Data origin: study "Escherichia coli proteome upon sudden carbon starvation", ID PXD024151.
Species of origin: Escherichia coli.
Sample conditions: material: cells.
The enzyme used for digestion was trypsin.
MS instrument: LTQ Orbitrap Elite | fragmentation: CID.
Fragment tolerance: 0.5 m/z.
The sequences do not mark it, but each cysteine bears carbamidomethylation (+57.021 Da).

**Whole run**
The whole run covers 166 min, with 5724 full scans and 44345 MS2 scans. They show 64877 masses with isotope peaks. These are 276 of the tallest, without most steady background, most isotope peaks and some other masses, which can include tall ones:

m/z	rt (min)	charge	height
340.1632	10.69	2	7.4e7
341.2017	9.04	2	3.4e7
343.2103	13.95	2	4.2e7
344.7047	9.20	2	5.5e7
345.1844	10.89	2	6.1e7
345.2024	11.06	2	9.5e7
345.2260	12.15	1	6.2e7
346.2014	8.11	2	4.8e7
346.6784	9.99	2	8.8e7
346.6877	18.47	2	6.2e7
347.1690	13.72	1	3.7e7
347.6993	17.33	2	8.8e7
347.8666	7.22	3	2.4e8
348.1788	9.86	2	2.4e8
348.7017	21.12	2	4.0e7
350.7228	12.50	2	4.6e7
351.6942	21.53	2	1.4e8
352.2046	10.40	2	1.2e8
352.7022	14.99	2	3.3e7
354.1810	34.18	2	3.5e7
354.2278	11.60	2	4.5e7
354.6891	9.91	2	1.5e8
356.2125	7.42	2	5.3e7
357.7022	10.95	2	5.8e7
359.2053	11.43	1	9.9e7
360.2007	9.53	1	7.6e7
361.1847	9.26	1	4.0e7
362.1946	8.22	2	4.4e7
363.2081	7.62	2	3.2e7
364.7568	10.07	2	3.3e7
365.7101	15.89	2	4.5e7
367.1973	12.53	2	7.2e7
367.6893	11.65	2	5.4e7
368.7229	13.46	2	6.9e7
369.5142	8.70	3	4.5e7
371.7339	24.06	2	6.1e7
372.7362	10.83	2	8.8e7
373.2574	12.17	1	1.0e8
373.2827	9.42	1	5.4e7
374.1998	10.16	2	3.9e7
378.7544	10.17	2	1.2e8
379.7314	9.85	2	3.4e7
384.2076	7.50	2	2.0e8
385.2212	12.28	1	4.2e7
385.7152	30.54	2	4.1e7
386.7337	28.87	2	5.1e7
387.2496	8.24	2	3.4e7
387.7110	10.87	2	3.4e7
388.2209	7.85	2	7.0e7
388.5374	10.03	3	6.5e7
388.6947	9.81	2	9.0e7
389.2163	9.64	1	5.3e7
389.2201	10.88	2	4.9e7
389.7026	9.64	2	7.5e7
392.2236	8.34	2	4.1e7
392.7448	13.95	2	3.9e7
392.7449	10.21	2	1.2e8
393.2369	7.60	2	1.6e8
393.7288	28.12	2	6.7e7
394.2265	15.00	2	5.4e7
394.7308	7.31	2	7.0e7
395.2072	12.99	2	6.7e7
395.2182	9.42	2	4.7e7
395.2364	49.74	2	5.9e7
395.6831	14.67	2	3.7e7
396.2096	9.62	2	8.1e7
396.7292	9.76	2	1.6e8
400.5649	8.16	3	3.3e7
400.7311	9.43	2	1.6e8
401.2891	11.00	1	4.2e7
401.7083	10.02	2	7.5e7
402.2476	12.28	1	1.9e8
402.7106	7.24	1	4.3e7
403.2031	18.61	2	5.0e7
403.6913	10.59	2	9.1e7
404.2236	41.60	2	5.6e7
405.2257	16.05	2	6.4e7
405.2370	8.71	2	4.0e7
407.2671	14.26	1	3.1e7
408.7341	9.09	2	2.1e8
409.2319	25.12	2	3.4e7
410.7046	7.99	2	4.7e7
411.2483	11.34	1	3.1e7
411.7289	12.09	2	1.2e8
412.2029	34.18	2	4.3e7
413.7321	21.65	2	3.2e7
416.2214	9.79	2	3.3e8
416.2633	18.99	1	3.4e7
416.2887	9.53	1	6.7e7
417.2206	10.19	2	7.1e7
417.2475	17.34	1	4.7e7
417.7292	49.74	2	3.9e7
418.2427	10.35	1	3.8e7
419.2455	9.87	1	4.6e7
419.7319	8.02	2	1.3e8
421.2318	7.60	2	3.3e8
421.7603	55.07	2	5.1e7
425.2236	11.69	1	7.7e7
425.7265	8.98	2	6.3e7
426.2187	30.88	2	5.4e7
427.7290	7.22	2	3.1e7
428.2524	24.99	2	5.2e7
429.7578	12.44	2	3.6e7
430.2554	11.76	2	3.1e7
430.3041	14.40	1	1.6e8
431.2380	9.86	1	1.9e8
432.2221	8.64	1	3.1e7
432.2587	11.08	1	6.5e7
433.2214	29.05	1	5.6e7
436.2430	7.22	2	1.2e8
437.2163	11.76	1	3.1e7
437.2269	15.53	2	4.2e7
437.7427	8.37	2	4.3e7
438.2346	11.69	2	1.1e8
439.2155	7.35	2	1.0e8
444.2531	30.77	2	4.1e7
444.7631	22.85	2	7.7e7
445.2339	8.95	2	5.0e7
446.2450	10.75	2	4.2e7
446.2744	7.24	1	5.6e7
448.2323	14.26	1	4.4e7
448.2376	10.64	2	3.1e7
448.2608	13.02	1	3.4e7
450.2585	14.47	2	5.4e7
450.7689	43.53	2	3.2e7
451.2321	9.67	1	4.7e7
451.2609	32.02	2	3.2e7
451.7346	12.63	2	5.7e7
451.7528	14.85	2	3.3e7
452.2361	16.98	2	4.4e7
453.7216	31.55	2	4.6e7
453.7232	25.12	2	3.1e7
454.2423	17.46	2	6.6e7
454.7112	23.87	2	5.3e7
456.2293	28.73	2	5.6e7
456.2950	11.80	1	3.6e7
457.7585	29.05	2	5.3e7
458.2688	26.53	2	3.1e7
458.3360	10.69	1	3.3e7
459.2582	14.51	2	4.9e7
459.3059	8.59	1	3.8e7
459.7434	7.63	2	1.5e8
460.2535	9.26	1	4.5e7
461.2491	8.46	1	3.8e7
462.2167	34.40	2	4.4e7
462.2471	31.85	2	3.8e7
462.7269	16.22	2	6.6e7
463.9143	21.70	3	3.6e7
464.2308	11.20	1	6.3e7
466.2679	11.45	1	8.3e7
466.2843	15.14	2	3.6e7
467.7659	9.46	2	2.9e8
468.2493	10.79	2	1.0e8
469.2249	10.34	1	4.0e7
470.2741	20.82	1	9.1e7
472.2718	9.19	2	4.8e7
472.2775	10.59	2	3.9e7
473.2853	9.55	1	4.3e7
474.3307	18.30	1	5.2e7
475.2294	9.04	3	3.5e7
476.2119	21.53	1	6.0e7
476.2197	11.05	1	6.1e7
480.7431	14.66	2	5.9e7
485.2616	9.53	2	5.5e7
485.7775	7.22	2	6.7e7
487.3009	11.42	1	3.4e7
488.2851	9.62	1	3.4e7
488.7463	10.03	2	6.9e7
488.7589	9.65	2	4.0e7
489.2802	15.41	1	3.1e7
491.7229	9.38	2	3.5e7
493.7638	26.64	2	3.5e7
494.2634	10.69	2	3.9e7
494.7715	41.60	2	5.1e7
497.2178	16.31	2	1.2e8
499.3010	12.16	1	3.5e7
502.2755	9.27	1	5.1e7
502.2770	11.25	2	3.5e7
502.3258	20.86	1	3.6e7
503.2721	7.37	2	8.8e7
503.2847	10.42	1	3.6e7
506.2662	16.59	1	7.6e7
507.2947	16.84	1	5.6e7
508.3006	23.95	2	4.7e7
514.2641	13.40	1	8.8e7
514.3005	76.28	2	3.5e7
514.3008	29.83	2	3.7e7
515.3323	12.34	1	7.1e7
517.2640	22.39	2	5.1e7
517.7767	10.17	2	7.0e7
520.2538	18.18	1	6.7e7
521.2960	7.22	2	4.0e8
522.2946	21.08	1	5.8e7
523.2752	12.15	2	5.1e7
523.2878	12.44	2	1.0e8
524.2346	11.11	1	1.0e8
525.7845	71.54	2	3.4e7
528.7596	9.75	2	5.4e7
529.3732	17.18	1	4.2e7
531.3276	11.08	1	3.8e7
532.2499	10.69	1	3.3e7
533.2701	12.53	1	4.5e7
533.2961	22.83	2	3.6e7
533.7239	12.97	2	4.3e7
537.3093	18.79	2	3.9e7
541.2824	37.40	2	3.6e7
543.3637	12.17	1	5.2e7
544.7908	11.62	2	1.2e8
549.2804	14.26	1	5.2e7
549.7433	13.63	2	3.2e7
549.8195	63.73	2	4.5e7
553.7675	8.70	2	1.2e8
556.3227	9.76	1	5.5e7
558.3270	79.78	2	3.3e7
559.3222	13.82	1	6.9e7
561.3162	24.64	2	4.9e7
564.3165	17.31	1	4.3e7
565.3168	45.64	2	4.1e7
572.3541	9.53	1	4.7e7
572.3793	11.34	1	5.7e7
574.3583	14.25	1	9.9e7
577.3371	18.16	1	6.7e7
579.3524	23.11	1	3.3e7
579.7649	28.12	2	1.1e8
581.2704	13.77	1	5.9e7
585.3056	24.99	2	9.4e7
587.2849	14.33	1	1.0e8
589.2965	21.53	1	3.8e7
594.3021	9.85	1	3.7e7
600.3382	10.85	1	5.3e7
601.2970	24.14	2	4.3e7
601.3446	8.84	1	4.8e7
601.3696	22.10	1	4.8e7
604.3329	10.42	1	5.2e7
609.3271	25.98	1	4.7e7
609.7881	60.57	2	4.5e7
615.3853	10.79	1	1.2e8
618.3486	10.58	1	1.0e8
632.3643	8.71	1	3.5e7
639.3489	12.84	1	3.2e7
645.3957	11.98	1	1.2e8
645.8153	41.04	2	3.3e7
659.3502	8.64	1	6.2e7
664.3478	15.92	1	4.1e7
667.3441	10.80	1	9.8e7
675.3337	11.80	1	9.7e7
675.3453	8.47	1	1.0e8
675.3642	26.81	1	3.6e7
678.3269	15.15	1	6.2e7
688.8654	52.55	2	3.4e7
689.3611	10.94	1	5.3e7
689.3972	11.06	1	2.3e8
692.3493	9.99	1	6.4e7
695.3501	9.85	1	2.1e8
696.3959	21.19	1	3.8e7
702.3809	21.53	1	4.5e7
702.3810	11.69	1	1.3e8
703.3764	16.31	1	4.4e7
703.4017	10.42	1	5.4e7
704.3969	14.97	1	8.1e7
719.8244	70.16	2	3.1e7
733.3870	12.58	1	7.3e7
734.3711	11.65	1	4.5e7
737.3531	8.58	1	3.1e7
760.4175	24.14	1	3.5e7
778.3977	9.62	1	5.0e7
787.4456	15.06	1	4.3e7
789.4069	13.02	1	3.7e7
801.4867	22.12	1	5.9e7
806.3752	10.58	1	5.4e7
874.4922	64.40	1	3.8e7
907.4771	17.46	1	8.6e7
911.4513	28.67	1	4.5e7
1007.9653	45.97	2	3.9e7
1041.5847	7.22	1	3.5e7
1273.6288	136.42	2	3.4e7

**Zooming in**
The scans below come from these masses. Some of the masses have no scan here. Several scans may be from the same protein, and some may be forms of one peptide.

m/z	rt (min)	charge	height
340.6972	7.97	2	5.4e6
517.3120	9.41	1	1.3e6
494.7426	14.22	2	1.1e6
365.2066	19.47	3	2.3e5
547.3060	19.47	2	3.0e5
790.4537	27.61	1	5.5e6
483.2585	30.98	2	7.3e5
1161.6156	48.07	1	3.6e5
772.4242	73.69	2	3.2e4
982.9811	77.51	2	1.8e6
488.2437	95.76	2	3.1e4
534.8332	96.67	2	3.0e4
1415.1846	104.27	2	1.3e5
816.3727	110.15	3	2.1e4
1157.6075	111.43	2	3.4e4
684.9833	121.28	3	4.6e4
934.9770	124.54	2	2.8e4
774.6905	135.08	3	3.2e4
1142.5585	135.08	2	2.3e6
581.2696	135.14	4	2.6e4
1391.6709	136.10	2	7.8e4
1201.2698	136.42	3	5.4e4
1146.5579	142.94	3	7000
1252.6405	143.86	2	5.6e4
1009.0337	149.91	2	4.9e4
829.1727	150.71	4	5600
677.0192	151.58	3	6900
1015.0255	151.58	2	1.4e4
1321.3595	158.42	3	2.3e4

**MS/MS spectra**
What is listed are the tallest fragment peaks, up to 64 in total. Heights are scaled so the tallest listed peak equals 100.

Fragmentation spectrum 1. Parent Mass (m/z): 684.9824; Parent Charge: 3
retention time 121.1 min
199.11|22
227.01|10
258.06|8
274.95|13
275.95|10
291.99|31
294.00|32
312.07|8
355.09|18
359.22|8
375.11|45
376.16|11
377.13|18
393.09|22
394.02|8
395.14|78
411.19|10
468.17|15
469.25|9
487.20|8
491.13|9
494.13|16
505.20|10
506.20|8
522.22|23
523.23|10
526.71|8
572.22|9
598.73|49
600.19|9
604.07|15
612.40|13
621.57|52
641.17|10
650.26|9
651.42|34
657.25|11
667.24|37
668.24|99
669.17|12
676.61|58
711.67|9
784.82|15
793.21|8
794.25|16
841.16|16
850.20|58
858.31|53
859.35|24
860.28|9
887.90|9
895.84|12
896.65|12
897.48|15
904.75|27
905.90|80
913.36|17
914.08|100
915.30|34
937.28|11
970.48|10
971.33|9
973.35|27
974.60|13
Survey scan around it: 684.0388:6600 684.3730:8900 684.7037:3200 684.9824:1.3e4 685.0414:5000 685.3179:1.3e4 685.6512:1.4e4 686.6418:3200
Proposed peptide: LIQLMNETVDGDYQTFK with a calcium ion in place of two protons (+37.947 Da); the site is not settled (probable)
Annotation: 914.08 [y_15^2] | 395.14 [y_3] | 850.20 [y_14^2] | 858.31 [y_7] | 598.73 [b_10^2] | 294.00 [y_2] | 973.35 [y_8] | 859.35 [y_7 iso1] | 199.11 [a_2] | 377.13 [y_3-H2O] | 355.09 [b_3] | 468.17 [b_4] | 227.01 [b_2] | 523.23 [y_4] | 970.48 [y_16^2] | 505.20 [y_4-H2O] | 491.13 [b_8^2] | 793.21 [y_13^2] | 487.20 [y_8^2]

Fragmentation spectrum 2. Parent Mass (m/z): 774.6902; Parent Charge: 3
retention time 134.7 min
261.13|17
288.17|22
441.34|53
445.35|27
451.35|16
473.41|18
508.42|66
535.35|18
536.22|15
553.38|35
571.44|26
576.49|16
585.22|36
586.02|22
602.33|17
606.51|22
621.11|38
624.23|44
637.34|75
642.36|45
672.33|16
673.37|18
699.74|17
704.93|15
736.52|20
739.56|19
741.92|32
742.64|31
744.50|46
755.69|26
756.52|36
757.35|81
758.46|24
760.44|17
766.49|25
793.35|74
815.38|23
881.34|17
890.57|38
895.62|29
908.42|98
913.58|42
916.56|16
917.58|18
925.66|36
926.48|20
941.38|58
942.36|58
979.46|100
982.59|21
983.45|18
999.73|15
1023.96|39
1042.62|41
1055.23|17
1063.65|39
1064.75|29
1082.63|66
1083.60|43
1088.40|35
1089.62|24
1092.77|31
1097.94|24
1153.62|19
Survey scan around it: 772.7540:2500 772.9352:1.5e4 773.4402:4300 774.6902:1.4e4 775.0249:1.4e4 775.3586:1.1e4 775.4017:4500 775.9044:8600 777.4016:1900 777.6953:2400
Proposed peptide: VPYIAQVMNDAPAVASTDYMK + a calcium ion in place of two protons (+37.947 Da) (site open) (uncertain)
Annotation: 1082.63 [y_10] | 941.38 [b_18^2] | 441.34 [y_3] | 744.50 [y_6] | 1083.60 [y_10 iso1] | 1063.65 [y_19^2] | 621.11 [b_11^2] | 585.22 [b_10^2] | 925.66 [y_17^2] | 1088.40 [b_20^2] | 445.35 [a_4] | 815.38 [y_7] | 1153.62 [y_11] | 473.41 [b_4] | 261.13 [y_2-NH3] | 576.49 [b_10-H2O^2] | 672.33 [b_6] | 704.93 [b_13^2]

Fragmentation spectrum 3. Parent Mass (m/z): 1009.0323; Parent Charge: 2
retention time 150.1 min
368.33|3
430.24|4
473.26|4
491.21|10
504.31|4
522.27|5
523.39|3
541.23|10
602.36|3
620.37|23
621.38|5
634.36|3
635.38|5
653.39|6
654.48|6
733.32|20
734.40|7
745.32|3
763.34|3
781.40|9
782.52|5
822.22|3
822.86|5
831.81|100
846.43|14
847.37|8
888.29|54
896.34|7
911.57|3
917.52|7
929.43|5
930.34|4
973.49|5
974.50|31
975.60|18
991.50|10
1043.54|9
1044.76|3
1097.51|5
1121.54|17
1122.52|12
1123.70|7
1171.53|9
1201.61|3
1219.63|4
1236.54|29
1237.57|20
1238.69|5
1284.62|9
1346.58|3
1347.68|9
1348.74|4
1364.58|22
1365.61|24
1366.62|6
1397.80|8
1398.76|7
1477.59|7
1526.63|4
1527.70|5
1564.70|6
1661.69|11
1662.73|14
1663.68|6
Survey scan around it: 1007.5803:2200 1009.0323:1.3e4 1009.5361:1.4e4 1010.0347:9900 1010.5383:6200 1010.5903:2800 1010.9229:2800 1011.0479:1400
Proposed peptide: LELPSLQDFGALLEEQSK (secure)
Annotation: 831.81 [y_15^2] | 888.29 [y_16^2] | 974.50 [y_9] | 1236.54 [y_11] | 620.37 [y_5] | 1364.58 [y_12] | 1237.57 [y_11 iso1] | 733.32 [y_6] | 975.60 [y_9 iso1] | 1121.54 [y_10] | 846.43 [y_7] | 1122.52 [y_10 iso1] | 1661.69 [y_15] | 491.21 [y_4] | 1043.54 [b_9] | 781.40 [b_7] | 1171.53 [b_11] | 1284.62 [b_12] | 1347.68 [y_12-NH3] | 1397.80 [b_13] | 847.37 [y_7 iso1] | 734.40 [y_6 iso1] | 1398.76 [b_13 iso1] | 896.34 [b_8] | 1477.59 [y_13] | 917.52 [y_8] | 653.39 [b_6] | 1564.70 [y_14] | 621.38 [y_5 iso1] | 522.27 [b_5-H2O] | 782.52 [b_7 iso1] | 635.38 [b_6-H2O] | 1527.70 [b_14 iso1] | 1348.74 [y_12-NH3 iso1] | 1526.63 [b_14] | 473.26 [y_4-H2O] | 1219.63 [y_11-NH3] | 1346.58 [y_12-H2O] | 763.34 [b_7-H2O]

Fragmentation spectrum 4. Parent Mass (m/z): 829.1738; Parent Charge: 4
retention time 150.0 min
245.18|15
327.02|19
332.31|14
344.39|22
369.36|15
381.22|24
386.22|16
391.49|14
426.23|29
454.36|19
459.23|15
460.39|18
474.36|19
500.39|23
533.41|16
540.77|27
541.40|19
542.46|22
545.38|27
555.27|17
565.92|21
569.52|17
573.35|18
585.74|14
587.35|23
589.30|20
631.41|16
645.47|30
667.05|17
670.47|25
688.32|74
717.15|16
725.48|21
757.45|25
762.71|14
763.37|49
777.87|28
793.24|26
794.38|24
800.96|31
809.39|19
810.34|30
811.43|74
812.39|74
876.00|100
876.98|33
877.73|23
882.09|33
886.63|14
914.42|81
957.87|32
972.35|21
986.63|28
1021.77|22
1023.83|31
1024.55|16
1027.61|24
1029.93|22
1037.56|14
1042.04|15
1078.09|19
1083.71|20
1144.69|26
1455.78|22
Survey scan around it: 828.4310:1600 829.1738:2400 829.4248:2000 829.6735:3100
Proposed peptide: FPNDVDPIETRDWLQAIESVIREEGVER with an M+1 precursor (favoured)
Annotation: 876.00 [y_22^3] | 914.42 [b_15^2 or y_23^3] | 688.32 [b_6] | 957.87 [y_16^2] | 1023.83 [y_26^3] | 1027.61 [b_9] | 587.35 [y_10^2] | 1455.78 [b_25^2] | 589.30 [y_5] | 474.36 [b_4] | 573.35 [b_5] | 460.39 [y_4] | 555.27 [b_5-H2O] | 386.22 [y_3-NH3] | 245.18 [b_2]

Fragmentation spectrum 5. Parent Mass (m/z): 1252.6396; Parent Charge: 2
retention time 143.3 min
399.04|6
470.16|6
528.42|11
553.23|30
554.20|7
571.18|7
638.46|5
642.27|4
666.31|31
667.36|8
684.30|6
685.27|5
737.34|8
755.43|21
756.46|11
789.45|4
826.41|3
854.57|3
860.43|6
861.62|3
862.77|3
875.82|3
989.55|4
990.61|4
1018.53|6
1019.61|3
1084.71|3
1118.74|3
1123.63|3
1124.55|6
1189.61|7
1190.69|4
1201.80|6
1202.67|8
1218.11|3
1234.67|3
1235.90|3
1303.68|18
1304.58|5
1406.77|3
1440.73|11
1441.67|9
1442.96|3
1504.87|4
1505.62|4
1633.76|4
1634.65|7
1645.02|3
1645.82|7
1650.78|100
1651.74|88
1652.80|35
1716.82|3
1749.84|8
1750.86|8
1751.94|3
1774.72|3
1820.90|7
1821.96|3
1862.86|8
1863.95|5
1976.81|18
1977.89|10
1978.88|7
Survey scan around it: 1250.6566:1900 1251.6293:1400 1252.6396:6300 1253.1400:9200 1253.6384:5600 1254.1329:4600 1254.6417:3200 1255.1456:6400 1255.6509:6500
Proposed peptide: [Gln->pyro-Glu]-QVGMATLAVPIHNAEEAFNPNAVK (secure)
Annotation: 1650.78 [y_15] | 1651.74 [y_15 iso1] | 666.31 [b_7-H2O] | 553.23 [b_6-H2O] | 755.43 [b_8] | 1976.81 [b_19] | 1303.68 [y_12] | 1440.73 [y_13] | 528.42 [y_5] | 756.46 [b_8 iso1] | 1977.89 [b_19 iso1] | 1441.67 [y_13 iso1] | 1749.84 [y_16] | 1862.86 [b_18] | 1750.86 [y_16 iso1] | 737.34 [b_8-H2O] | 571.18 [b_6] | 1189.61 [y_11] | 1820.90 [y_17] | 684.30 [b_7] | 470.16 [b_5] | 399.04 [b_4] | 860.43 [y_8] | 1201.80 [b_12] | 1863.95 [b_18 iso1] | 1304.58 [y_12 iso1] | 1190.69 [y_11 iso1] | 642.27 [y_6] | 1633.76 [y_15-NH3] | 789.45 [y_7] | 989.55 [y_9] | 826.41 [a_9] | 1821.96 [y_17 iso1] | 861.62 [y_8 iso1] | 854.57 [b_9]

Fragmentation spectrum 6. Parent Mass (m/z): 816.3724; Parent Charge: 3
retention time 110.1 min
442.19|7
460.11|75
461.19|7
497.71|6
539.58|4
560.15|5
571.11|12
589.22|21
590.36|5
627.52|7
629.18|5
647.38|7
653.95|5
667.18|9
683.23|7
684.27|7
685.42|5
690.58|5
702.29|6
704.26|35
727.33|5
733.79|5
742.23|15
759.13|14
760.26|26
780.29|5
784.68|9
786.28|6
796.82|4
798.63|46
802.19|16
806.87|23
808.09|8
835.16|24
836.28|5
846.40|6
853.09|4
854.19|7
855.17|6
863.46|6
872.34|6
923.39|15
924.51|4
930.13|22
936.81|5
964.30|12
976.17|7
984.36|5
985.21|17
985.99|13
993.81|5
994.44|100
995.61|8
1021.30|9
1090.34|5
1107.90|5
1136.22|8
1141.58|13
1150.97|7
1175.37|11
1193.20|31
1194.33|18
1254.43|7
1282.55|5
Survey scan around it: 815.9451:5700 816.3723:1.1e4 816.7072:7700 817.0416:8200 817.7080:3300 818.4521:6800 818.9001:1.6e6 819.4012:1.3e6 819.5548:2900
Proposed peptide: DTSKQTVYAFLGDGEMDEPESK (secure)
Annotation: 994.44 [b_9 or b_18^2] | 460.11 [y_4] | 704.26 [y_6] | 1193.20 [y_11] | 760.26 [b_7] | 835.16 [y_7] | 806.87 [b_15^2] | 930.13 [b_17^2] | 589.22 [y_5] | 1194.33 [y_11 iso1] | 923.39 [b_8] | 742.23 [b_14^2 or b_7-H2O] | 1141.58 [b_10] | 571.11 [b_10^2 or y_5-H2O] | 964.30 [y_8] | 1175.37 [y_11-H2O] | 1021.30 [y_9] | 442.19 [y_4-H2O] | 461.19 [y_4 iso1] | 1150.97 [b_21^2] | 497.71 [b_9^2] | 872.34 [b_16^2] | 560.15 [b_5] | 836.28 [y_7 iso1] | 590.36 [y_5 iso1] | 727.33 [y_13^2] | 924.51 [b_8 iso1]

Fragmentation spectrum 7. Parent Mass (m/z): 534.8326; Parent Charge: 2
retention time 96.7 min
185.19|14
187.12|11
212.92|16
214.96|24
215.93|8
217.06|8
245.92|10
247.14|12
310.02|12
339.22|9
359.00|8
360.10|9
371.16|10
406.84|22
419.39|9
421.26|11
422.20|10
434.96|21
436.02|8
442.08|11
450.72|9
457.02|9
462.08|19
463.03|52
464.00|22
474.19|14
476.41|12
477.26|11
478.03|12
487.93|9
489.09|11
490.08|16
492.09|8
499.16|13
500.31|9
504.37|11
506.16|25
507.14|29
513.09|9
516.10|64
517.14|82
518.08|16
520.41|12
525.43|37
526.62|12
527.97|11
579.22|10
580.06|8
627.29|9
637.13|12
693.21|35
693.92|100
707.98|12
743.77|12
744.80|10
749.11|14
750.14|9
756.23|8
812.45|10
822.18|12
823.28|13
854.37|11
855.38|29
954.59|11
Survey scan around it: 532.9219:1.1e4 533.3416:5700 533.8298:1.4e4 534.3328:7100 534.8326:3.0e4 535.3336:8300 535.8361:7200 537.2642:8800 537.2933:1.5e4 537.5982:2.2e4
Proposed peptide: no peptide assigned

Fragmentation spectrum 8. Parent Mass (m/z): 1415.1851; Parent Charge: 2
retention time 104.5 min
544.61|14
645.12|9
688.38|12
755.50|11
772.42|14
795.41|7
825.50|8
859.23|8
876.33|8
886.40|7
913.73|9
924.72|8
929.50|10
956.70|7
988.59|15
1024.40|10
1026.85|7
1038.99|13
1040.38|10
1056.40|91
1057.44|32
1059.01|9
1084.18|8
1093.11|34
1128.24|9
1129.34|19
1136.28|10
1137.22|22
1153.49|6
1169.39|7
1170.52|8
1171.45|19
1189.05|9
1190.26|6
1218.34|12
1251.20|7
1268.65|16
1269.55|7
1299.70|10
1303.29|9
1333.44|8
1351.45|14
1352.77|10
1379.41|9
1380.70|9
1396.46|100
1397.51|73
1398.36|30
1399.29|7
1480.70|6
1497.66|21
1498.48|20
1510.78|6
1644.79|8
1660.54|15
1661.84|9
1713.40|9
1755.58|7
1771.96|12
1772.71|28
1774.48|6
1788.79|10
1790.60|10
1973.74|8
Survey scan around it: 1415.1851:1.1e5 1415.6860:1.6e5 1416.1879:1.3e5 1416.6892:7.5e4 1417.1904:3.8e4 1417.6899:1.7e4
Proposed peptide: [Gln->pyro-Glu]-QIGIYSPNGQQYTPQDREQVAYYK (secure)
Annotation: 1396.46 [y_11] | 1056.40 [y_8] | 1397.51 [y_11 iso1] | 1093.11 [y_18^2] | 1057.44 [y_8 iso1] | 1497.66 [y_12] | 1498.48 [y_12 iso1] | 1171.45 [y_9] | 1660.54 [y_13] | 1218.34 [y_20^2] | 1788.79 [y_14] | 1299.70 [y_10] | 1136.28 [y_19^2] | 1024.40 [b_10-NH3] | 645.12 [b_6] | 1303.29 [y_22^2] | 1379.41 [y_11-NH3] | 1973.74 [y_16] | 1169.39 [b_11] | 1755.58 [b_16-H2O] | 1153.49 [y_9-H2O] | 1480.70 [y_12-NH3]

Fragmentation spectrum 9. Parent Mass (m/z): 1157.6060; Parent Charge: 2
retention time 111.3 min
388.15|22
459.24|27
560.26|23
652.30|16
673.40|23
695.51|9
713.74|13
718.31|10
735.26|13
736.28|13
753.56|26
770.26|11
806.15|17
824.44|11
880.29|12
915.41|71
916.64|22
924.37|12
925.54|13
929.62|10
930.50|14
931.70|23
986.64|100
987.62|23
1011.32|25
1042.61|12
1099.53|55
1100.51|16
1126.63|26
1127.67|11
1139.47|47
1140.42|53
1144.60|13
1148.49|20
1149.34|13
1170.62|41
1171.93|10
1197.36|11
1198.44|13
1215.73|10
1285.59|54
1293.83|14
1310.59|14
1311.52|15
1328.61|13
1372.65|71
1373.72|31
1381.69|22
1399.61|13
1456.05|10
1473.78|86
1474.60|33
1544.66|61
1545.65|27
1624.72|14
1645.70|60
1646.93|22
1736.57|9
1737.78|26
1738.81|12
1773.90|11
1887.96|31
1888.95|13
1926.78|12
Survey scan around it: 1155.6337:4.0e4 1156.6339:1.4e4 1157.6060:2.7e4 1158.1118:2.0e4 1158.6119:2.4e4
Proposed peptide: QQAVNQTATSDALANQLTALQK (secure)
Annotation: 986.64 [y_9] | 1473.78 [y_14] | 1372.65 [y_13] | 915.41 [y_8] | 1544.66 [y_15] | 1645.70 [y_16] | 1099.53 [y_10] | 1285.59 [y_12] | 1170.62 [y_11] | 1474.60 [y_14 iso1] | 1887.96 [y_18] | 1373.72 [y_13 iso1] | 1545.65 [y_15 iso1] | 459.24 [y_4] | 1737.78 [b_17-NH3] | 1011.32 [b_10-H2O] | 673.40 [y_6] | 560.26 [y_5] | 987.62 [y_9 iso1] | 388.15 [y_3] | 1148.49 [p-H2O^2] | 652.30 [b_6-NH3] | 1100.51 [y_10 iso1] | 1311.52 [b_13-NH3] | 1310.59 [b_13-H2O] | 1624.72 [b_16-NH3] | 1888.95 [y_18 iso1] | 1328.61 [b_13] | 1198.44 [b_12-NH3] | 1399.61 [b_14] | 1926.78 [b_19] | 1738.81 [b_17-NH3 iso1] | 924.37 [b_9-H2O] | 824.44 [b_8-NH3] | 770.26 [b_7] | 1773.90 [y_17]

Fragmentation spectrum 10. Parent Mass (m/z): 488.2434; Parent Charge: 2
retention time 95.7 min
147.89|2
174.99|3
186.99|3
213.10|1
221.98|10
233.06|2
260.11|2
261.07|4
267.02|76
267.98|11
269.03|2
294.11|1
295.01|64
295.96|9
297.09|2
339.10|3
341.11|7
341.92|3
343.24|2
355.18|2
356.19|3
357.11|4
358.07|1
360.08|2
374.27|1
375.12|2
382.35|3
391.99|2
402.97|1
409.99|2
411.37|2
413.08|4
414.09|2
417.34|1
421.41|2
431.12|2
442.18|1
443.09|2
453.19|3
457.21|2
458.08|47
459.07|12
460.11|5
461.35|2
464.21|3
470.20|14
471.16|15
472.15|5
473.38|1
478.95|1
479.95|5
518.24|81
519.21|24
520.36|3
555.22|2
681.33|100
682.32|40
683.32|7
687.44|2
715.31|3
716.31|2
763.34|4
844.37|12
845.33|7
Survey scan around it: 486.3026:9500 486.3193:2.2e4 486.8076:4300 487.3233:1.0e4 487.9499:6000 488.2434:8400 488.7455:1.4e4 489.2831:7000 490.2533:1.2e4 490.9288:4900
Proposed peptide: MYYPFVR (secure)
Annotation: 681.33 [y_5] | 518.24 [y_4] | 267.02 [a_2] | 295.01 [b_2] | 458.08 [b_3] | 682.32 [y_5 iso1] | 519.21 [y_4 iso1] | 844.37 [y_6] | 459.07 [b_3 iso1] | 845.33 [y_6 iso1] | 341.11 [y_5^2] | 174.99 [y_1] | 555.22 [b_4]

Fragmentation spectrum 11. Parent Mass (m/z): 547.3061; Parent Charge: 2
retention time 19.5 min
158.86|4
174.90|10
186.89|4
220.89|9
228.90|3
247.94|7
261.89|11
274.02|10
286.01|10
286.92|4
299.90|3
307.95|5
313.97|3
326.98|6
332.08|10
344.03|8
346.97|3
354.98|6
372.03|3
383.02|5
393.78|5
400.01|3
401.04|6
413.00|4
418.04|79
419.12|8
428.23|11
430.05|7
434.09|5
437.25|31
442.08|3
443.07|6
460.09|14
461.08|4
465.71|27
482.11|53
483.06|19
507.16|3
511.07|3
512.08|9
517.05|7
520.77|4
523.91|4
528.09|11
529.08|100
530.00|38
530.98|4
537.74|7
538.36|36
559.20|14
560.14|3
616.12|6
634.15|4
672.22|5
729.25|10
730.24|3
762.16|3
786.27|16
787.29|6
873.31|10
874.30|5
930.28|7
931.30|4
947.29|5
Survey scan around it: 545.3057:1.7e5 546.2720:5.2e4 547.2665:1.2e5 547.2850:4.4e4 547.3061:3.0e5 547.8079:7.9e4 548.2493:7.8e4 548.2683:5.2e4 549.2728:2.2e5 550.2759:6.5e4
Proposed peptide: YGSGGLVQGKK (secure)
Annotation: 538.36 [p-H2O^2] | 437.25 [y_9^2] | 465.71 [y_10^2] | 786.27 [y_8] | 460.09 [y_4] | 559.20 [y_5] | 428.23 [y_9-H2O^2] | 332.08 [y_3] | 729.25 [y_7] | 873.31 [y_9] | 220.89 [b_2] | 517.05 [b_6-H2O] | 443.07 [y_4-NH3] | 616.12 [b_7-H2O] | 787.29 [y_8 iso1] | 672.22 [y_6] | 947.29 [b_10] | 307.95 [b_3] | 874.30 [y_9 iso1] | 634.15 [b_7] | 461.08 [y_4 iso1] | 442.08 [y_4-H2O] | 346.97 [b_4-H2O] | 560.14 [y_5 iso1] | 730.24 [y_7 iso1] | 313.97 [y_3-H2O] | 762.16 [b_8]

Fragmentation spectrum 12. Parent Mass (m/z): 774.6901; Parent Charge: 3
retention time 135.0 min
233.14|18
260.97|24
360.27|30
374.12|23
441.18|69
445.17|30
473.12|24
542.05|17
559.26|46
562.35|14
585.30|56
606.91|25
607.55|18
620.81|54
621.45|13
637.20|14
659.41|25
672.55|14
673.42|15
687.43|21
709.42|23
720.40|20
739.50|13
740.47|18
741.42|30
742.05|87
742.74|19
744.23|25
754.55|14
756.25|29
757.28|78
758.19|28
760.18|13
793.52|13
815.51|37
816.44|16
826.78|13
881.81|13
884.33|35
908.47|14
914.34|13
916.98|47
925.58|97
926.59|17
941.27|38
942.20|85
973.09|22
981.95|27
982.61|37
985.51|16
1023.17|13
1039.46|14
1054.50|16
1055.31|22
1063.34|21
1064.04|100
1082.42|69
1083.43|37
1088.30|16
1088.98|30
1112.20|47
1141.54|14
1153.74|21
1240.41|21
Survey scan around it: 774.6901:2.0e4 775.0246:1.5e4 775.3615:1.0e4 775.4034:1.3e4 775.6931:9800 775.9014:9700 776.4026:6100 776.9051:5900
Proposed peptide: VPYIAQVMNDAPAVASTDYMK + a calcium ion in place of two protons (+37.947 Da) (site open) (probable)
Annotation: 925.58 [y_17^2] | 1082.42 [y_10] | 441.18 [y_3] | 585.30 [b_10^2] | 620.81 [b_11^2] | 1112.20 [y_20^2] | 941.27 [b_18^2] | 815.51 [y_7] | 1083.43 [y_10 iso1] | 884.33 [b_17^2] | 360.27 [b_3] | 981.95 [y_18^2] | 744.23 [y_6] | 473.12 [b_4] | 1240.41 [b_11] | 1063.34 [y_19^2] | 542.05 [y_10^2] | 816.44 [y_7 iso1] | 1088.30 [b_20^2] | 985.51 [y_9] | 754.55 [b_14^2] | 914.34 [y_8] | 1023.17 [b_19^2]

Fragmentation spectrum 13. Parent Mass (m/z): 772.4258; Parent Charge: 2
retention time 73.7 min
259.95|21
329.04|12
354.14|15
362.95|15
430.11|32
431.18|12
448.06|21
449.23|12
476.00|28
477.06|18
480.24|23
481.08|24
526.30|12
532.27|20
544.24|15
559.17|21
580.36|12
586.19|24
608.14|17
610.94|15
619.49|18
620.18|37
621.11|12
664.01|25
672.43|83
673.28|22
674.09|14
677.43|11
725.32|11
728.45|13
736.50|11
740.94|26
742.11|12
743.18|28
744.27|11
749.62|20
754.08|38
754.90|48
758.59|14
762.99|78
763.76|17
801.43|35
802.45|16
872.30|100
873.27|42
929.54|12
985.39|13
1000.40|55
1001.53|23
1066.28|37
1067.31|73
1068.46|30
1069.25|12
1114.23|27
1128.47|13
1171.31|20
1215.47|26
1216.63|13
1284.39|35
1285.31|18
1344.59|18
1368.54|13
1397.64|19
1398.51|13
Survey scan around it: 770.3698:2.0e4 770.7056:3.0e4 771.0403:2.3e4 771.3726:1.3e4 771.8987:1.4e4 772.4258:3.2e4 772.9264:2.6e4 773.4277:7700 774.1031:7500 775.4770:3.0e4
Proposed peptide: AQESQKAELEGIIK (secure)
Annotation: 872.30 [y_8] | 672.43 [y_6] | 762.99 [p-H2O^2] | 1000.40 [y_9] | 873.27 [y_8 iso1] | 1284.39 [b_12] | 801.43 [y_7] | 430.11 [y_4] | 743.18 [b_7] | 1114.23 [b_10] | 1215.47 [y_11] | 1001.53 [y_9 iso1] | 673.28 [y_6 iso1] | 559.17 [y_5] | 259.95 [y_2] | 1171.31 [b_11] | 1397.64 [b_13] | 1344.59 [y_12] | 1285.31 [b_12 iso1] | 608.14 [y_11^2] | 802.45 [y_7 iso1] | 544.24 [b_5] | 1216.63 [y_11 iso1] | 1398.51 [b_13 iso1] | 1128.47 [y_10] | 985.39 [b_9] | 431.18 [y_4 iso1] | 329.04 [b_3] | 744.27 [b_7 iso1] | 725.32 [b_7-H2O]

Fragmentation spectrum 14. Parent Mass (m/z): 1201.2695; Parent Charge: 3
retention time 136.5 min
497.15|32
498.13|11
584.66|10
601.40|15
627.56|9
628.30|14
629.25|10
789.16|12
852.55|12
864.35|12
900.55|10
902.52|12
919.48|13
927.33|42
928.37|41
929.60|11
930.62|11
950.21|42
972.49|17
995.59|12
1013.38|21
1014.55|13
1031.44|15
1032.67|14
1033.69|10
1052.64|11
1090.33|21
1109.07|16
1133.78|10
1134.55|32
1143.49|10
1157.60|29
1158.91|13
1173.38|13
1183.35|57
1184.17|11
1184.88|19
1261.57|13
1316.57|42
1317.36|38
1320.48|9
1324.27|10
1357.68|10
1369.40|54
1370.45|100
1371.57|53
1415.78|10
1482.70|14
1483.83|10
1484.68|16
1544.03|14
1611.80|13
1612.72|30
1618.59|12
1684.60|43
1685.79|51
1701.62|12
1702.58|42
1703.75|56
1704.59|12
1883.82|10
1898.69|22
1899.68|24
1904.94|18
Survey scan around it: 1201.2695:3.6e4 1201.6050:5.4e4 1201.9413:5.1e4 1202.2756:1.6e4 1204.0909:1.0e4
Proposed peptide: GGVNVAAGTGISNYINTIPVEEQ[Deamidated]PEYPGNLELER (outside chance); GGVNVAAGTGISNYIN[Deamidated]TIPVEEQPEYPGNLELER (outside chance); GGVNVAAGTGISNYINTIPVEEQPEYPGNLELER with an M+1 precursor (outside chance)
Annotation (first sequence): 1703.75 [y_14] | 1316.57 [y_11] | 950.21 [b_20^2 or y_16^2] | 1702.58 [b_18] | 927.33 [y_8] | 1134.55 [b_23-H2O^2] | 1898.69 [b_20] | 1090.33 [y_9] | 1261.57 [b_14] | 1704.59 [y_14 iso1] | 900.55 [b_19^2] | 1143.49 [b_23^2]

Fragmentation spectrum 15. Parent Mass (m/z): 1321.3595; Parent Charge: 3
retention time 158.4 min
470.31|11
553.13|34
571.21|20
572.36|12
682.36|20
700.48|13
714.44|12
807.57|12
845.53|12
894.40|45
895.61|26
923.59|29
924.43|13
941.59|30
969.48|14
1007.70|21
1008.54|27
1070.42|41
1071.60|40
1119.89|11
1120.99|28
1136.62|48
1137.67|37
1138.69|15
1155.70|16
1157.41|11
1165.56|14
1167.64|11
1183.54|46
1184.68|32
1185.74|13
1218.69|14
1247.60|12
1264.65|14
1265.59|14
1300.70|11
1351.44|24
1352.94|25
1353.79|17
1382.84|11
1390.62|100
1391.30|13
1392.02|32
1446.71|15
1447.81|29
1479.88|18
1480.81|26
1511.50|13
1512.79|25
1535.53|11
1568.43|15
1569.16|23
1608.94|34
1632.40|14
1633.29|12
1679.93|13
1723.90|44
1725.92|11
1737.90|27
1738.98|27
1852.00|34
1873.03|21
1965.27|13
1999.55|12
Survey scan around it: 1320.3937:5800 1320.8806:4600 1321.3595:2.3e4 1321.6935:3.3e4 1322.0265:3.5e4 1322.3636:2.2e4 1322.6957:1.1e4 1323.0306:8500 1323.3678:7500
Proposed peptide: [Gln->pyro-Glu]-QPNFTEKLELPSLQDFGALLEEQSKEISTTIAFVR (secure)
Annotation: 1390.62 [y_25^2] | 1136.62 [y_10] | 1183.54 [b_10] | 894.40 [y_8] | 1723.90 [b_15] | 1070.42 [b_9] | 1137.67 [y_10 iso1] | 553.13 [b_5-H2O] | 1608.94 [y_14] | 1184.68 [b_10 iso1] | 941.59 [b_8] | 923.59 [b_8-H2O] | 1738.98 [y_15 iso1] | 1737.90 [y_15] | 1480.81 [b_13] | 1007.70 [y_9] | 682.36 [b_6-H2O] | 571.21 [b_5] | 1479.88 [y_13] | 1446.71 [y_26^2] | 1264.65 [y_11] | 1165.56 [b_10-H2O] | 924.43 [b_8-H2O iso1] | 1511.50 [y_27^2] | 700.48 [b_6] | 807.57 [y_7] | 1247.60 [y_11-NH3] | 470.31 [b_4]

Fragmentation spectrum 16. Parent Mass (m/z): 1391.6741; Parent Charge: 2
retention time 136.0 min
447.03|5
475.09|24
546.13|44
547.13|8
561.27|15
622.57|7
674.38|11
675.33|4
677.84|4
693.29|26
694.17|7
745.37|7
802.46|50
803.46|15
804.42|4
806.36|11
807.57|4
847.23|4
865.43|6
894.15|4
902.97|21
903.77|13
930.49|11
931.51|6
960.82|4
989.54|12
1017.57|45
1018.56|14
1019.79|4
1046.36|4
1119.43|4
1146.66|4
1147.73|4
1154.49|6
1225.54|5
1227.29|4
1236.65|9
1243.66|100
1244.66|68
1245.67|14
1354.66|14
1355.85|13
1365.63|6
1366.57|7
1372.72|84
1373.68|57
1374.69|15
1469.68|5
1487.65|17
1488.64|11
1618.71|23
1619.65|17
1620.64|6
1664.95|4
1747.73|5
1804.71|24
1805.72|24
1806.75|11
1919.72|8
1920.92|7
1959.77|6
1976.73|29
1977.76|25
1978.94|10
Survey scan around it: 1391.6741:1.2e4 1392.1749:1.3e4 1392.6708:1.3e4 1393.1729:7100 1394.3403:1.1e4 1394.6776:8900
Proposed peptide: [Gln->pyro-Glu]-QTVYAFLGDGEMDEPESKGAITIATR (secure)
Annotation: 1243.66 [y_12] | 1372.72 [y_13] | 1244.66 [y_12 iso1] | 1373.68 [y_13 iso1] | 802.46 [y_8] | 1017.57 [y_10] | 546.13 [b_5] | 1976.73 [y_19] | 693.29 [b_6] | 1977.76 [y_19 iso1] | 1805.72 [y_17 iso1] | 475.09 [b_4] | 1804.71 [y_17] | 1618.71 [y_15] | 902.97 [y_17^2] | 1487.65 [y_14] | 1619.65 [y_15 iso1] | 803.46 [y_8 iso1] | 561.27 [y_5] | 1018.56 [y_10 iso1] | 1354.66 [y_13-H2O] | 1355.85 [y_13-H2O iso1] | 930.49 [y_9] | 674.38 [y_6] | 1488.64 [y_14 iso1] | 806.36 [b_7] | 547.13 [b_5 iso1] | 1919.72 [y_18] | 745.37 [y_7] | 694.17 [b_6 iso1] | 1154.49 [y_22^2] | 1959.77 [y_19-NH3] | 931.51 [y_9 iso1] | 865.43 [y_16-H2O^2] | 447.03 [a_4] | 1469.68 [y_14-H2O] | 1225.54 [y_12-H2O] | 1119.43 [y_21^2] | 1146.66 [y_11] | 677.84 [y_13-H2O^2]

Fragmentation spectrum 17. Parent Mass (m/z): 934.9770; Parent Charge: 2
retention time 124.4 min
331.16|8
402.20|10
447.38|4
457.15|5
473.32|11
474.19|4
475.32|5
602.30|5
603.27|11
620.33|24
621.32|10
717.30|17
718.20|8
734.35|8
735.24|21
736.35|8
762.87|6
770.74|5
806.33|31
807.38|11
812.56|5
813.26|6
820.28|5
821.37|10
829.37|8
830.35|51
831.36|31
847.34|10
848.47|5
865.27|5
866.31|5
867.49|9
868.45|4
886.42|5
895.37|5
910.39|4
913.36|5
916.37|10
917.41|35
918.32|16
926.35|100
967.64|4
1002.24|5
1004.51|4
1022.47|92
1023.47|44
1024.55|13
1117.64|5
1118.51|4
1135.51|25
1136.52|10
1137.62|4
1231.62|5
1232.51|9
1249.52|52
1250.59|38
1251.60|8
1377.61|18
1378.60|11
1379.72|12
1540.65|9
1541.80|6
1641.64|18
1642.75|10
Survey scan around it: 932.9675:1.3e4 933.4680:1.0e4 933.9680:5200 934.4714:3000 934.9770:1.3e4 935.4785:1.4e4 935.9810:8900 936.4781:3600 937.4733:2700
Proposed peptide: QVTYQNLSEADFAAALK (secure)
Annotation: 926.35 [p-H2O^2] | 1022.47 [y_10] | 1249.52 [y_12] | 830.35 [b_7-NH3] | 1023.47 [y_10 iso1] | 1250.59 [y_12 iso1] | 917.41 [b_8-NH3 or y_9-H2O] | 831.36 [b_7-NH3 iso1] | 806.33 [y_8] | 1135.51 [y_11] | 620.33 [y_6] | 735.24 [y_7] | 1377.61 [y_13] | 1641.64 [y_15] | 717.30 [b_6-NH3 or y_7-H2O] | 603.27 [y_6-NH3 or b_5-NH3] | 807.38 [y_8 iso1] | 473.32 [y_5] | 821.37 [y_15^2] | 1642.75 [y_15 iso1] | 847.34 [b_7] | 402.20 [y_4] | 916.37 [b_8-H2O] | 621.32 [y_6 iso1] | 1136.52 [y_11 iso1] | 1232.51 [b_11-NH3 or y_12-NH3] | 1540.65 [y_14] | 331.16 [y_3] | 829.37 [b_7-H2O] | 736.35 [y_7 iso1] | 734.35 [b_6] | 1541.80 [y_14 iso1] | 1117.64 [y_11-H2O] | 848.47 [b_7 iso1] | 770.74 [y_14^2] | 1004.51 [y_10-H2O]

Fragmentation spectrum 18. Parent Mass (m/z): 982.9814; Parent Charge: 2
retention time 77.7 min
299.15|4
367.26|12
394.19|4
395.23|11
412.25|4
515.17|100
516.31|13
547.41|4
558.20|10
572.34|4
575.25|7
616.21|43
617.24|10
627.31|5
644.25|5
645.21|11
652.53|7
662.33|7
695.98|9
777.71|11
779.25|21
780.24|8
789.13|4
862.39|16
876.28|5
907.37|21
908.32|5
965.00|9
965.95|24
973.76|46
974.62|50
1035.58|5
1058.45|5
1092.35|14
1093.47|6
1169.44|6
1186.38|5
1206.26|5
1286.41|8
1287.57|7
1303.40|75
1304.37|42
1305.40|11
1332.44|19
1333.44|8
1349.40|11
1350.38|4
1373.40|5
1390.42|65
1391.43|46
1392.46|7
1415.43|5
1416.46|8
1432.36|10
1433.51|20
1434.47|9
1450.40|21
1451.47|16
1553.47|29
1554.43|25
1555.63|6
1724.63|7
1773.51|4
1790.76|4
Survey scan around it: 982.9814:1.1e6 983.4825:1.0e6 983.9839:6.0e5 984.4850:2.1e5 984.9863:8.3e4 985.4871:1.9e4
Proposed peptide: QIGIYSPNGQQYTPQDR (secure)
Annotation: 515.17 [y_4] | 1303.40 [y_11] | 1390.42 [y_12] | 974.62 [p-NH3^2] | 973.76 [p-H2O^2] | 1391.43 [y_12 iso1] | 616.21 [y_5] | 1304.37 [y_11 iso1] | 1553.47 [y_13] | 1554.43 [y_13 iso1] | 907.37 [y_7] | 779.25 [y_6] | 1450.40 [b_13] | 1433.51 [b_13-NH3] | 1332.44 [b_12-NH3] | 862.39 [y_15^2] | 1451.47 [b_13 iso1] | 1092.35 [y_9] | 516.31 [y_4 iso1] | 1349.40 [b_12] | 645.21 [b_6-NH3] | 395.23 [b_4-NH3] | 777.71 [y_13^2] | 1432.36 [b_13-H2O] | 617.24 [y_5 iso1] | 558.20 [b_5-NH3] | 695.98 [y_12^2] | 1434.47 [b_13-NH3 iso1] | 1286.41 [y_11-NH3] | 780.24 [y_6 iso1] | 1333.44 [b_12-NH3 iso1] | 662.33 [b_6] | 1287.57 [y_11-NH3 iso1] | 575.25 [b_5] | 1169.44 [b_11-NH3] | 1093.47 [y_9 iso1] | 908.32 [y_7 iso1] | 1373.40 [y_12-NH3] | 1186.38 [b_11] | 1206.26 [y_10] | 644.25 [b_6-H2O] | 1058.45 [b_10] | 412.25 [b_4] | 1350.38 [b_12 iso1] | 299.15 [b_3] | 1790.76 [b_16] | 394.19 [b_4-H2O] | 1773.51 [b_16-NH3]

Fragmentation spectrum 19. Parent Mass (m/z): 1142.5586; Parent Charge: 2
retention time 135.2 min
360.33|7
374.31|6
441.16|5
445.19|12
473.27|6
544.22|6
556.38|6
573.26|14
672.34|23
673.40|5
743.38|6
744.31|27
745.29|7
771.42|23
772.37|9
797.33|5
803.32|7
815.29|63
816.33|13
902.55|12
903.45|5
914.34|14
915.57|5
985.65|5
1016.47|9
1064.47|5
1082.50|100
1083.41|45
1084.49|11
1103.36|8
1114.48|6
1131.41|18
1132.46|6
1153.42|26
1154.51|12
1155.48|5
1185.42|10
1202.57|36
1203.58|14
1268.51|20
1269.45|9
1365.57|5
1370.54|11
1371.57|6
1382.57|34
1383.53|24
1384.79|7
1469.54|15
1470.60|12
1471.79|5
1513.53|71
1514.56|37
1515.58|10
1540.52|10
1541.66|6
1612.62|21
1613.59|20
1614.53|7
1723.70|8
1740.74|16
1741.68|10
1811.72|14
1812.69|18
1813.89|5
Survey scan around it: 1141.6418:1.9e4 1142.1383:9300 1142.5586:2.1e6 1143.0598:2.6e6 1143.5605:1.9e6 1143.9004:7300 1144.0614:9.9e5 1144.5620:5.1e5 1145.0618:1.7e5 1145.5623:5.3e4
Relative to scan 12, the neutral mass is about 37.95 Da lighter. Shared peaks include scan 12's b_4, y_3, y_6, y_7, y_8 and y_10. Moved by the same mass: that scan's b_11 to 1202.57.
Proposed peptide: VPYIAQVMNDAPAVASTDYMK (secure)
Annotation: 1082.50 [y_10] | 1513.53 [y_14] | 815.29 [y_7] | 1083.41 [y_10 iso1] | 1514.56 [y_14 iso1] | 1202.57 [b_11] | 1382.57 [y_13] | 744.31 [y_6] | 1153.42 [y_11] | 1383.53 [y_13 iso1] | 672.34 [b_6] | 771.42 [b_7] | 1612.62 [y_15] | 1613.59 [y_15 iso1] | 1268.51 [y_12] | 1131.41 [b_10] | 1812.69 [y_17 iso1] | 1740.74 [y_16] | 1469.54 [b_14] | 914.34 [y_8] | 1203.58 [b_11 iso1] | 1811.72 [y_17] | 816.33 [y_7 iso1] | 902.55 [b_8] | 1154.51 [y_11 iso1] | 1470.60 [b_14 iso1] | 445.19 [a_4] | 1370.54 [b_13] | 1741.68 [y_16 iso1] | 1185.42 [b_11-NH3] | 1269.45 [y_12 iso1] | 1016.47 [b_9] | 772.37 [b_7 iso1] | 1723.70 [y_16-NH3] | 745.29 [y_6 iso1] | 1371.57 [b_13 iso1] | 743.38 [a_7] | 1132.46 [b_10 iso1] | 1114.48 [b_10-NH3] | 544.22 [b_5] | 473.27 [b_4] | 441.16 [y_3] | 1365.57 [y_13-NH3] | 673.40 [b_6 iso1] | 903.45 [b_8 iso1] | 797.33 [y_7-H2O] | 1064.47 [y_10-H2O]

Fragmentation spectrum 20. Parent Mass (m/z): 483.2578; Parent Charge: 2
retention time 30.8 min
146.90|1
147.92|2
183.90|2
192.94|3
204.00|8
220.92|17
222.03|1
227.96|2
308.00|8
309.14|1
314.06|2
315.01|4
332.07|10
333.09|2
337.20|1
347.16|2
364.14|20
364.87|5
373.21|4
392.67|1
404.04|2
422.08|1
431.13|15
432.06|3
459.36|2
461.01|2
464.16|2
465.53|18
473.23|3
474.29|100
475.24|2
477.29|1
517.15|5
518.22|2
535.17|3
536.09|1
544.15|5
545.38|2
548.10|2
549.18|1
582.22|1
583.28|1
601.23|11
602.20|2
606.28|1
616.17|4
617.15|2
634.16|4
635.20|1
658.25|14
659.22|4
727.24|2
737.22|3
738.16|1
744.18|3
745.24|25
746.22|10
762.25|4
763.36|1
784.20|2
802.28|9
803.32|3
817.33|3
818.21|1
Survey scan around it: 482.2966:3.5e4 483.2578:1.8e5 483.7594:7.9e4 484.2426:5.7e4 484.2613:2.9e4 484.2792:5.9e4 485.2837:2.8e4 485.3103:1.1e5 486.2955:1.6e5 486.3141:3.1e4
Against scan 11, the neutral mass is about 128.10 Da lighter. Recurring here: scan 11's b_2, b_3, b_7 and b_8. Moved by the same mass: scan 11's y_3 to 204.00 (y_2 here), y_4 to 332.07 (y_3 here), y_5 to 431.13 (y_4 here), y_6 to 544.15 (y_5 here), y_7 to 601.23 (y_6 here).
Proposed peptide: YGSGGLVQGK (secure)
Annotation: 474.29 [p-H2O^2] | 745.24 [y_8 or b_8-NH3] | 364.14 [y_8-H2O^2] | 220.92 [b_2] | 431.13 [y_4] | 658.25 [y_7] | 601.23 [y_6] | 332.07 [y_3] | 802.28 [y_9] | 308.00 [b_3] | 204.00 [y_2] | 544.15 [y_5] | 517.15 [b_6-H2O] | 659.22 [y_7 iso1] | 634.16 [b_7] | 762.25 [b_8] | 616.17 [b_7-H2O] | 315.01 [y_3-NH3] | 373.21 [y_8^2] | 803.32 [y_9 iso1] | 192.94 [a_2] | 535.17 [b_6] | 432.06 [y_4 iso1] | 744.18 [b_8-H2O] | 602.20 [y_6 iso1] | 727.24 [y_8-H2O] | 314.06 [y_3-H2O] | 617.15 [b_7-H2O iso1] | 763.36 [b_8 iso1] | 536.09 [b_6 iso1] | 635.20 [b_7 iso1]

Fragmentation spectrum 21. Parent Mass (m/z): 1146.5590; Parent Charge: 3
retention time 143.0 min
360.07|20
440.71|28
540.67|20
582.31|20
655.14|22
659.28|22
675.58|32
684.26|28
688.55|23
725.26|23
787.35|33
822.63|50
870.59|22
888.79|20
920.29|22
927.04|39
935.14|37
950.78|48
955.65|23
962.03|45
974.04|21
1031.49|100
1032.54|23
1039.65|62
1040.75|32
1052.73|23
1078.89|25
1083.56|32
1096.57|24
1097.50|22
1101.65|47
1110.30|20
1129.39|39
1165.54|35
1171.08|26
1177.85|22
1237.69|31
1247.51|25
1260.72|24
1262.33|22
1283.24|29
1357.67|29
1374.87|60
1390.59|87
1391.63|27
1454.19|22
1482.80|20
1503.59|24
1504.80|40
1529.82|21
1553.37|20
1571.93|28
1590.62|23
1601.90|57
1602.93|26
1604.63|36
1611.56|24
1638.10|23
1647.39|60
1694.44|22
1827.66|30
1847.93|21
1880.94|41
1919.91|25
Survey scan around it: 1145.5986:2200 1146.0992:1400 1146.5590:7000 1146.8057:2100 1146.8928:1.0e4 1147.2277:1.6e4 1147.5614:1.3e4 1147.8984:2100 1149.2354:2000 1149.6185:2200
Proposed peptide: AFLDEVDQLSQQNISMDLPETLQSQAM[Oxidation]LEK (probable)
Annotation: 1031.49 [b_9] | 1390.59 [y_12] | 1374.87 [b_12] | 1601.90 [b_14] | 822.63 [y_7] | 950.78 [y_8] | 1101.65 [b_10-NH3] | 675.58 [b_6] | 1357.67 [b_12-NH3] | 1391.63 [y_12 iso1] | 1602.93 [b_14 iso1] | 1096.57 [y_19^2] | 1260.72 [y_22^2] | 1032.54 [b_9 iso1]

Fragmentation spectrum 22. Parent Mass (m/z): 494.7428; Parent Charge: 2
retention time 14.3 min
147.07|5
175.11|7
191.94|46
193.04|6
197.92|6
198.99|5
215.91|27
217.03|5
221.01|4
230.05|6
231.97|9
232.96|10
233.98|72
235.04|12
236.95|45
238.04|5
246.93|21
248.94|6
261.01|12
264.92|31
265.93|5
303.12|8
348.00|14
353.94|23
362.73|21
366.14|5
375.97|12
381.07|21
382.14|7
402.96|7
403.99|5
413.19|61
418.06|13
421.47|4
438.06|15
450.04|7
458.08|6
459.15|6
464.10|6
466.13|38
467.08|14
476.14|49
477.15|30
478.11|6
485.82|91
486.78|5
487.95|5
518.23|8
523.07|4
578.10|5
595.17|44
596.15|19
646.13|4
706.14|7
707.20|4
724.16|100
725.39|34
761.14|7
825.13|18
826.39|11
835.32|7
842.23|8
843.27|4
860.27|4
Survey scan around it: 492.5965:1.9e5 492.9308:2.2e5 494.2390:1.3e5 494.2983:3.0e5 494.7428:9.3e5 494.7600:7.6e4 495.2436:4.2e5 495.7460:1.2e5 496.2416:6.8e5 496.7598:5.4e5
Proposed peptide: YTEEYRK (secure)
Annotation: 724.16 [y_5] | 485.82 [p-H2O^2] | 413.19 [y_6^2] | 236.95 [a_2] | 595.17 [y_4] | 466.13 [y_3] | 264.92 [b_2] | 246.93 [b_2-H2O] | 362.73 [y_5^2] | 596.15 [y_4 iso1] | 825.13 [b_6-NH3 or y_6] | 467.08 [y_3 iso1] | 375.97 [b_3-H2O] | 842.23 [b_6] | 303.12 [y_2] | 706.14 [y_5-H2O] | 578.10 [y_4-NH3] | 147.07 [y_1] | 366.14 [a_3] | 843.27 [b_6 iso1] | 523.07 [b_4]

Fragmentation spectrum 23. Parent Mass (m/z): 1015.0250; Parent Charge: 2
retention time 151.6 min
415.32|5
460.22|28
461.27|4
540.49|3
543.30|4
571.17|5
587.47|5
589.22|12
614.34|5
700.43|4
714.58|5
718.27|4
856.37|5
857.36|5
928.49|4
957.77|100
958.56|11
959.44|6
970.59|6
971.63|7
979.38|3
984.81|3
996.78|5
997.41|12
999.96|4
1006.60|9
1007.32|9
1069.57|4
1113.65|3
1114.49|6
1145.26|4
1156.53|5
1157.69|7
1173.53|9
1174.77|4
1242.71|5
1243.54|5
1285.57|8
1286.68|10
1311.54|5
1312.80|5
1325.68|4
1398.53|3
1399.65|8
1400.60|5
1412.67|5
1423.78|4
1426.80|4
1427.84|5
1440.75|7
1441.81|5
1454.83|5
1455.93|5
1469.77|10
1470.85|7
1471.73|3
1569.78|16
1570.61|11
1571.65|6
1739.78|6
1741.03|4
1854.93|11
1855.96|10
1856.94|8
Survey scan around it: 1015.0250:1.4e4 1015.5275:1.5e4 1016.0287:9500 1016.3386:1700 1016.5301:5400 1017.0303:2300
Proposed peptide: DWLQAIESVIREEGVER (secure)
Annotation: 957.77 [y_16^2] | 460.22 [y_4] | 1569.78 [b_13] | 589.22 [y_5] | 1570.61 [b_13 iso1] | 1854.93 [b_16] | 1855.96 [b_16 iso1] | 1469.77 [y_13-NH3] | 1173.53 [y_10] | 1285.57 [y_11-NH3] | 1470.85 [y_13-NH3 iso1] | 1440.75 [b_12] | 1156.53 [y_10-NH3] | 587.47 [y_10^2] | 1441.81 [b_12 iso1] | 1311.54 [b_11] | 571.17 [y_5-H2O] | 614.34 [b_5] | 415.32 [b_3] | 857.36 [y_7-NH3] | 718.27 [y_6] | 461.27 [y_4 iso1] | 1069.57 [y_9-NH3] | 543.30 [b_4] | 1423.78 [b_12-NH3]

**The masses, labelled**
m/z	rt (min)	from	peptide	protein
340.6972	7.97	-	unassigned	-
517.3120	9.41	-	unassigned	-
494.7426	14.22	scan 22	YTEEYRK	mdaB
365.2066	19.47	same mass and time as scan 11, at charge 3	YGSGGLVQGKK	mdaB
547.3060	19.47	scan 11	YGSGGLVQGKK	mdaB
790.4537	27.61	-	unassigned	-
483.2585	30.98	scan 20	YGSGGLVQGK	mdaB
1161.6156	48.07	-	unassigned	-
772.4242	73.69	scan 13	AQESQKAELEGIIK	hemX
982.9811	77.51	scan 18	QIGIYSPNGQQYTPQDR	aceE
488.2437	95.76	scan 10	MYYPFVR	pyrD
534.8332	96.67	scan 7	unassigned	-
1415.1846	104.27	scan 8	[Gln->pyro-Glu]-QIGIYSPNGQQYTPQDREQVAYYK	aceE
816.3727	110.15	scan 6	DTSKQTVYAFLGDGEMDEPESK	aceE
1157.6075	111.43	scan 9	QQAVNQTATSDALANQLTALQK	hemX
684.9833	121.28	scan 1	LIQLMNETVDGDYQTFK and a calcium ion in place of two protons (+37.947 Da), position not fixed by the fragments	aceE
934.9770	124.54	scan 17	QVTYQNLSEADFAAALK	qorB
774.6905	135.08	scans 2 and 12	VPYIAQVMNDAPAVASTDYMK + a calcium ion in place of two protons (+37.947 Da) (site open)	aceE
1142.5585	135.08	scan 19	VPYIAQVMNDAPAVASTDYMK	aceE
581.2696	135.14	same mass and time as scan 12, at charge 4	VPYIAQVMNDAPAVASTDYMK, carrying a calcium ion in place of two protons (+37.947 Da) at an undetermined site	aceE
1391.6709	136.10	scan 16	[Gln->pyro-Glu]-QTVYAFLGDGEMDEPESKGAITIATR	aceE
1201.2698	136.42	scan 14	GGVNVAAGTGISNYINTIPVEEQ[Deamidated]PEYPGNLELER (only a guess)	aceE, if the peptide is right
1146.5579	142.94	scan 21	AFLDEVDQLSQQNISMDLPETLQSQAM[Oxidation]LEK	hemX
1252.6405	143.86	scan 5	[Gln->pyro-Glu]-QVGMATLAVPIHNAEEAFNPNAVK	kdsB
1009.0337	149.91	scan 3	LELPSLQDFGALLEEQSK	aceE
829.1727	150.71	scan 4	FPNDVDPIETRDWLQAIESVIREEGVER with an M+1 precursor (uncertain)	aceE, if the peptide is right
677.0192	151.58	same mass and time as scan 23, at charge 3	DWLQAIESVIREEGVER	aceE
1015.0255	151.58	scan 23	DWLQAIESVIREEGVER	aceE
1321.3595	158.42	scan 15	[Gln->pyro-Glu]-QPNFTEKLELPSLQDFGALLEEQSKEISTTIAFVR	aceE

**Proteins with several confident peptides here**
- Scans 1, 3, 6, 8, 12, 15, 16, 18, 19 and 23: 9 peptides of Pyruvate dehydrogenase E1 component (aceE, P0AFG9). These scans cover residues 16-32, 219-248, 311-327, 467-501, 535-558 and 786-806 of its 887 residues. Scans 2, 4 and 14 may belong here too.
- Scans 9, 13 and 21: 3 peptides of Protein HemX (hemX, P09127). These scans cover residues 60-95 and 326-355 of its 393 residues.
- Scans 11, 20 and 22: 3 peptides of NADPH:quinone oxidoreductase MdaB (mdaB, P0AEY7). These scans cover residues 108-118 and 180-186 of its 193 residues.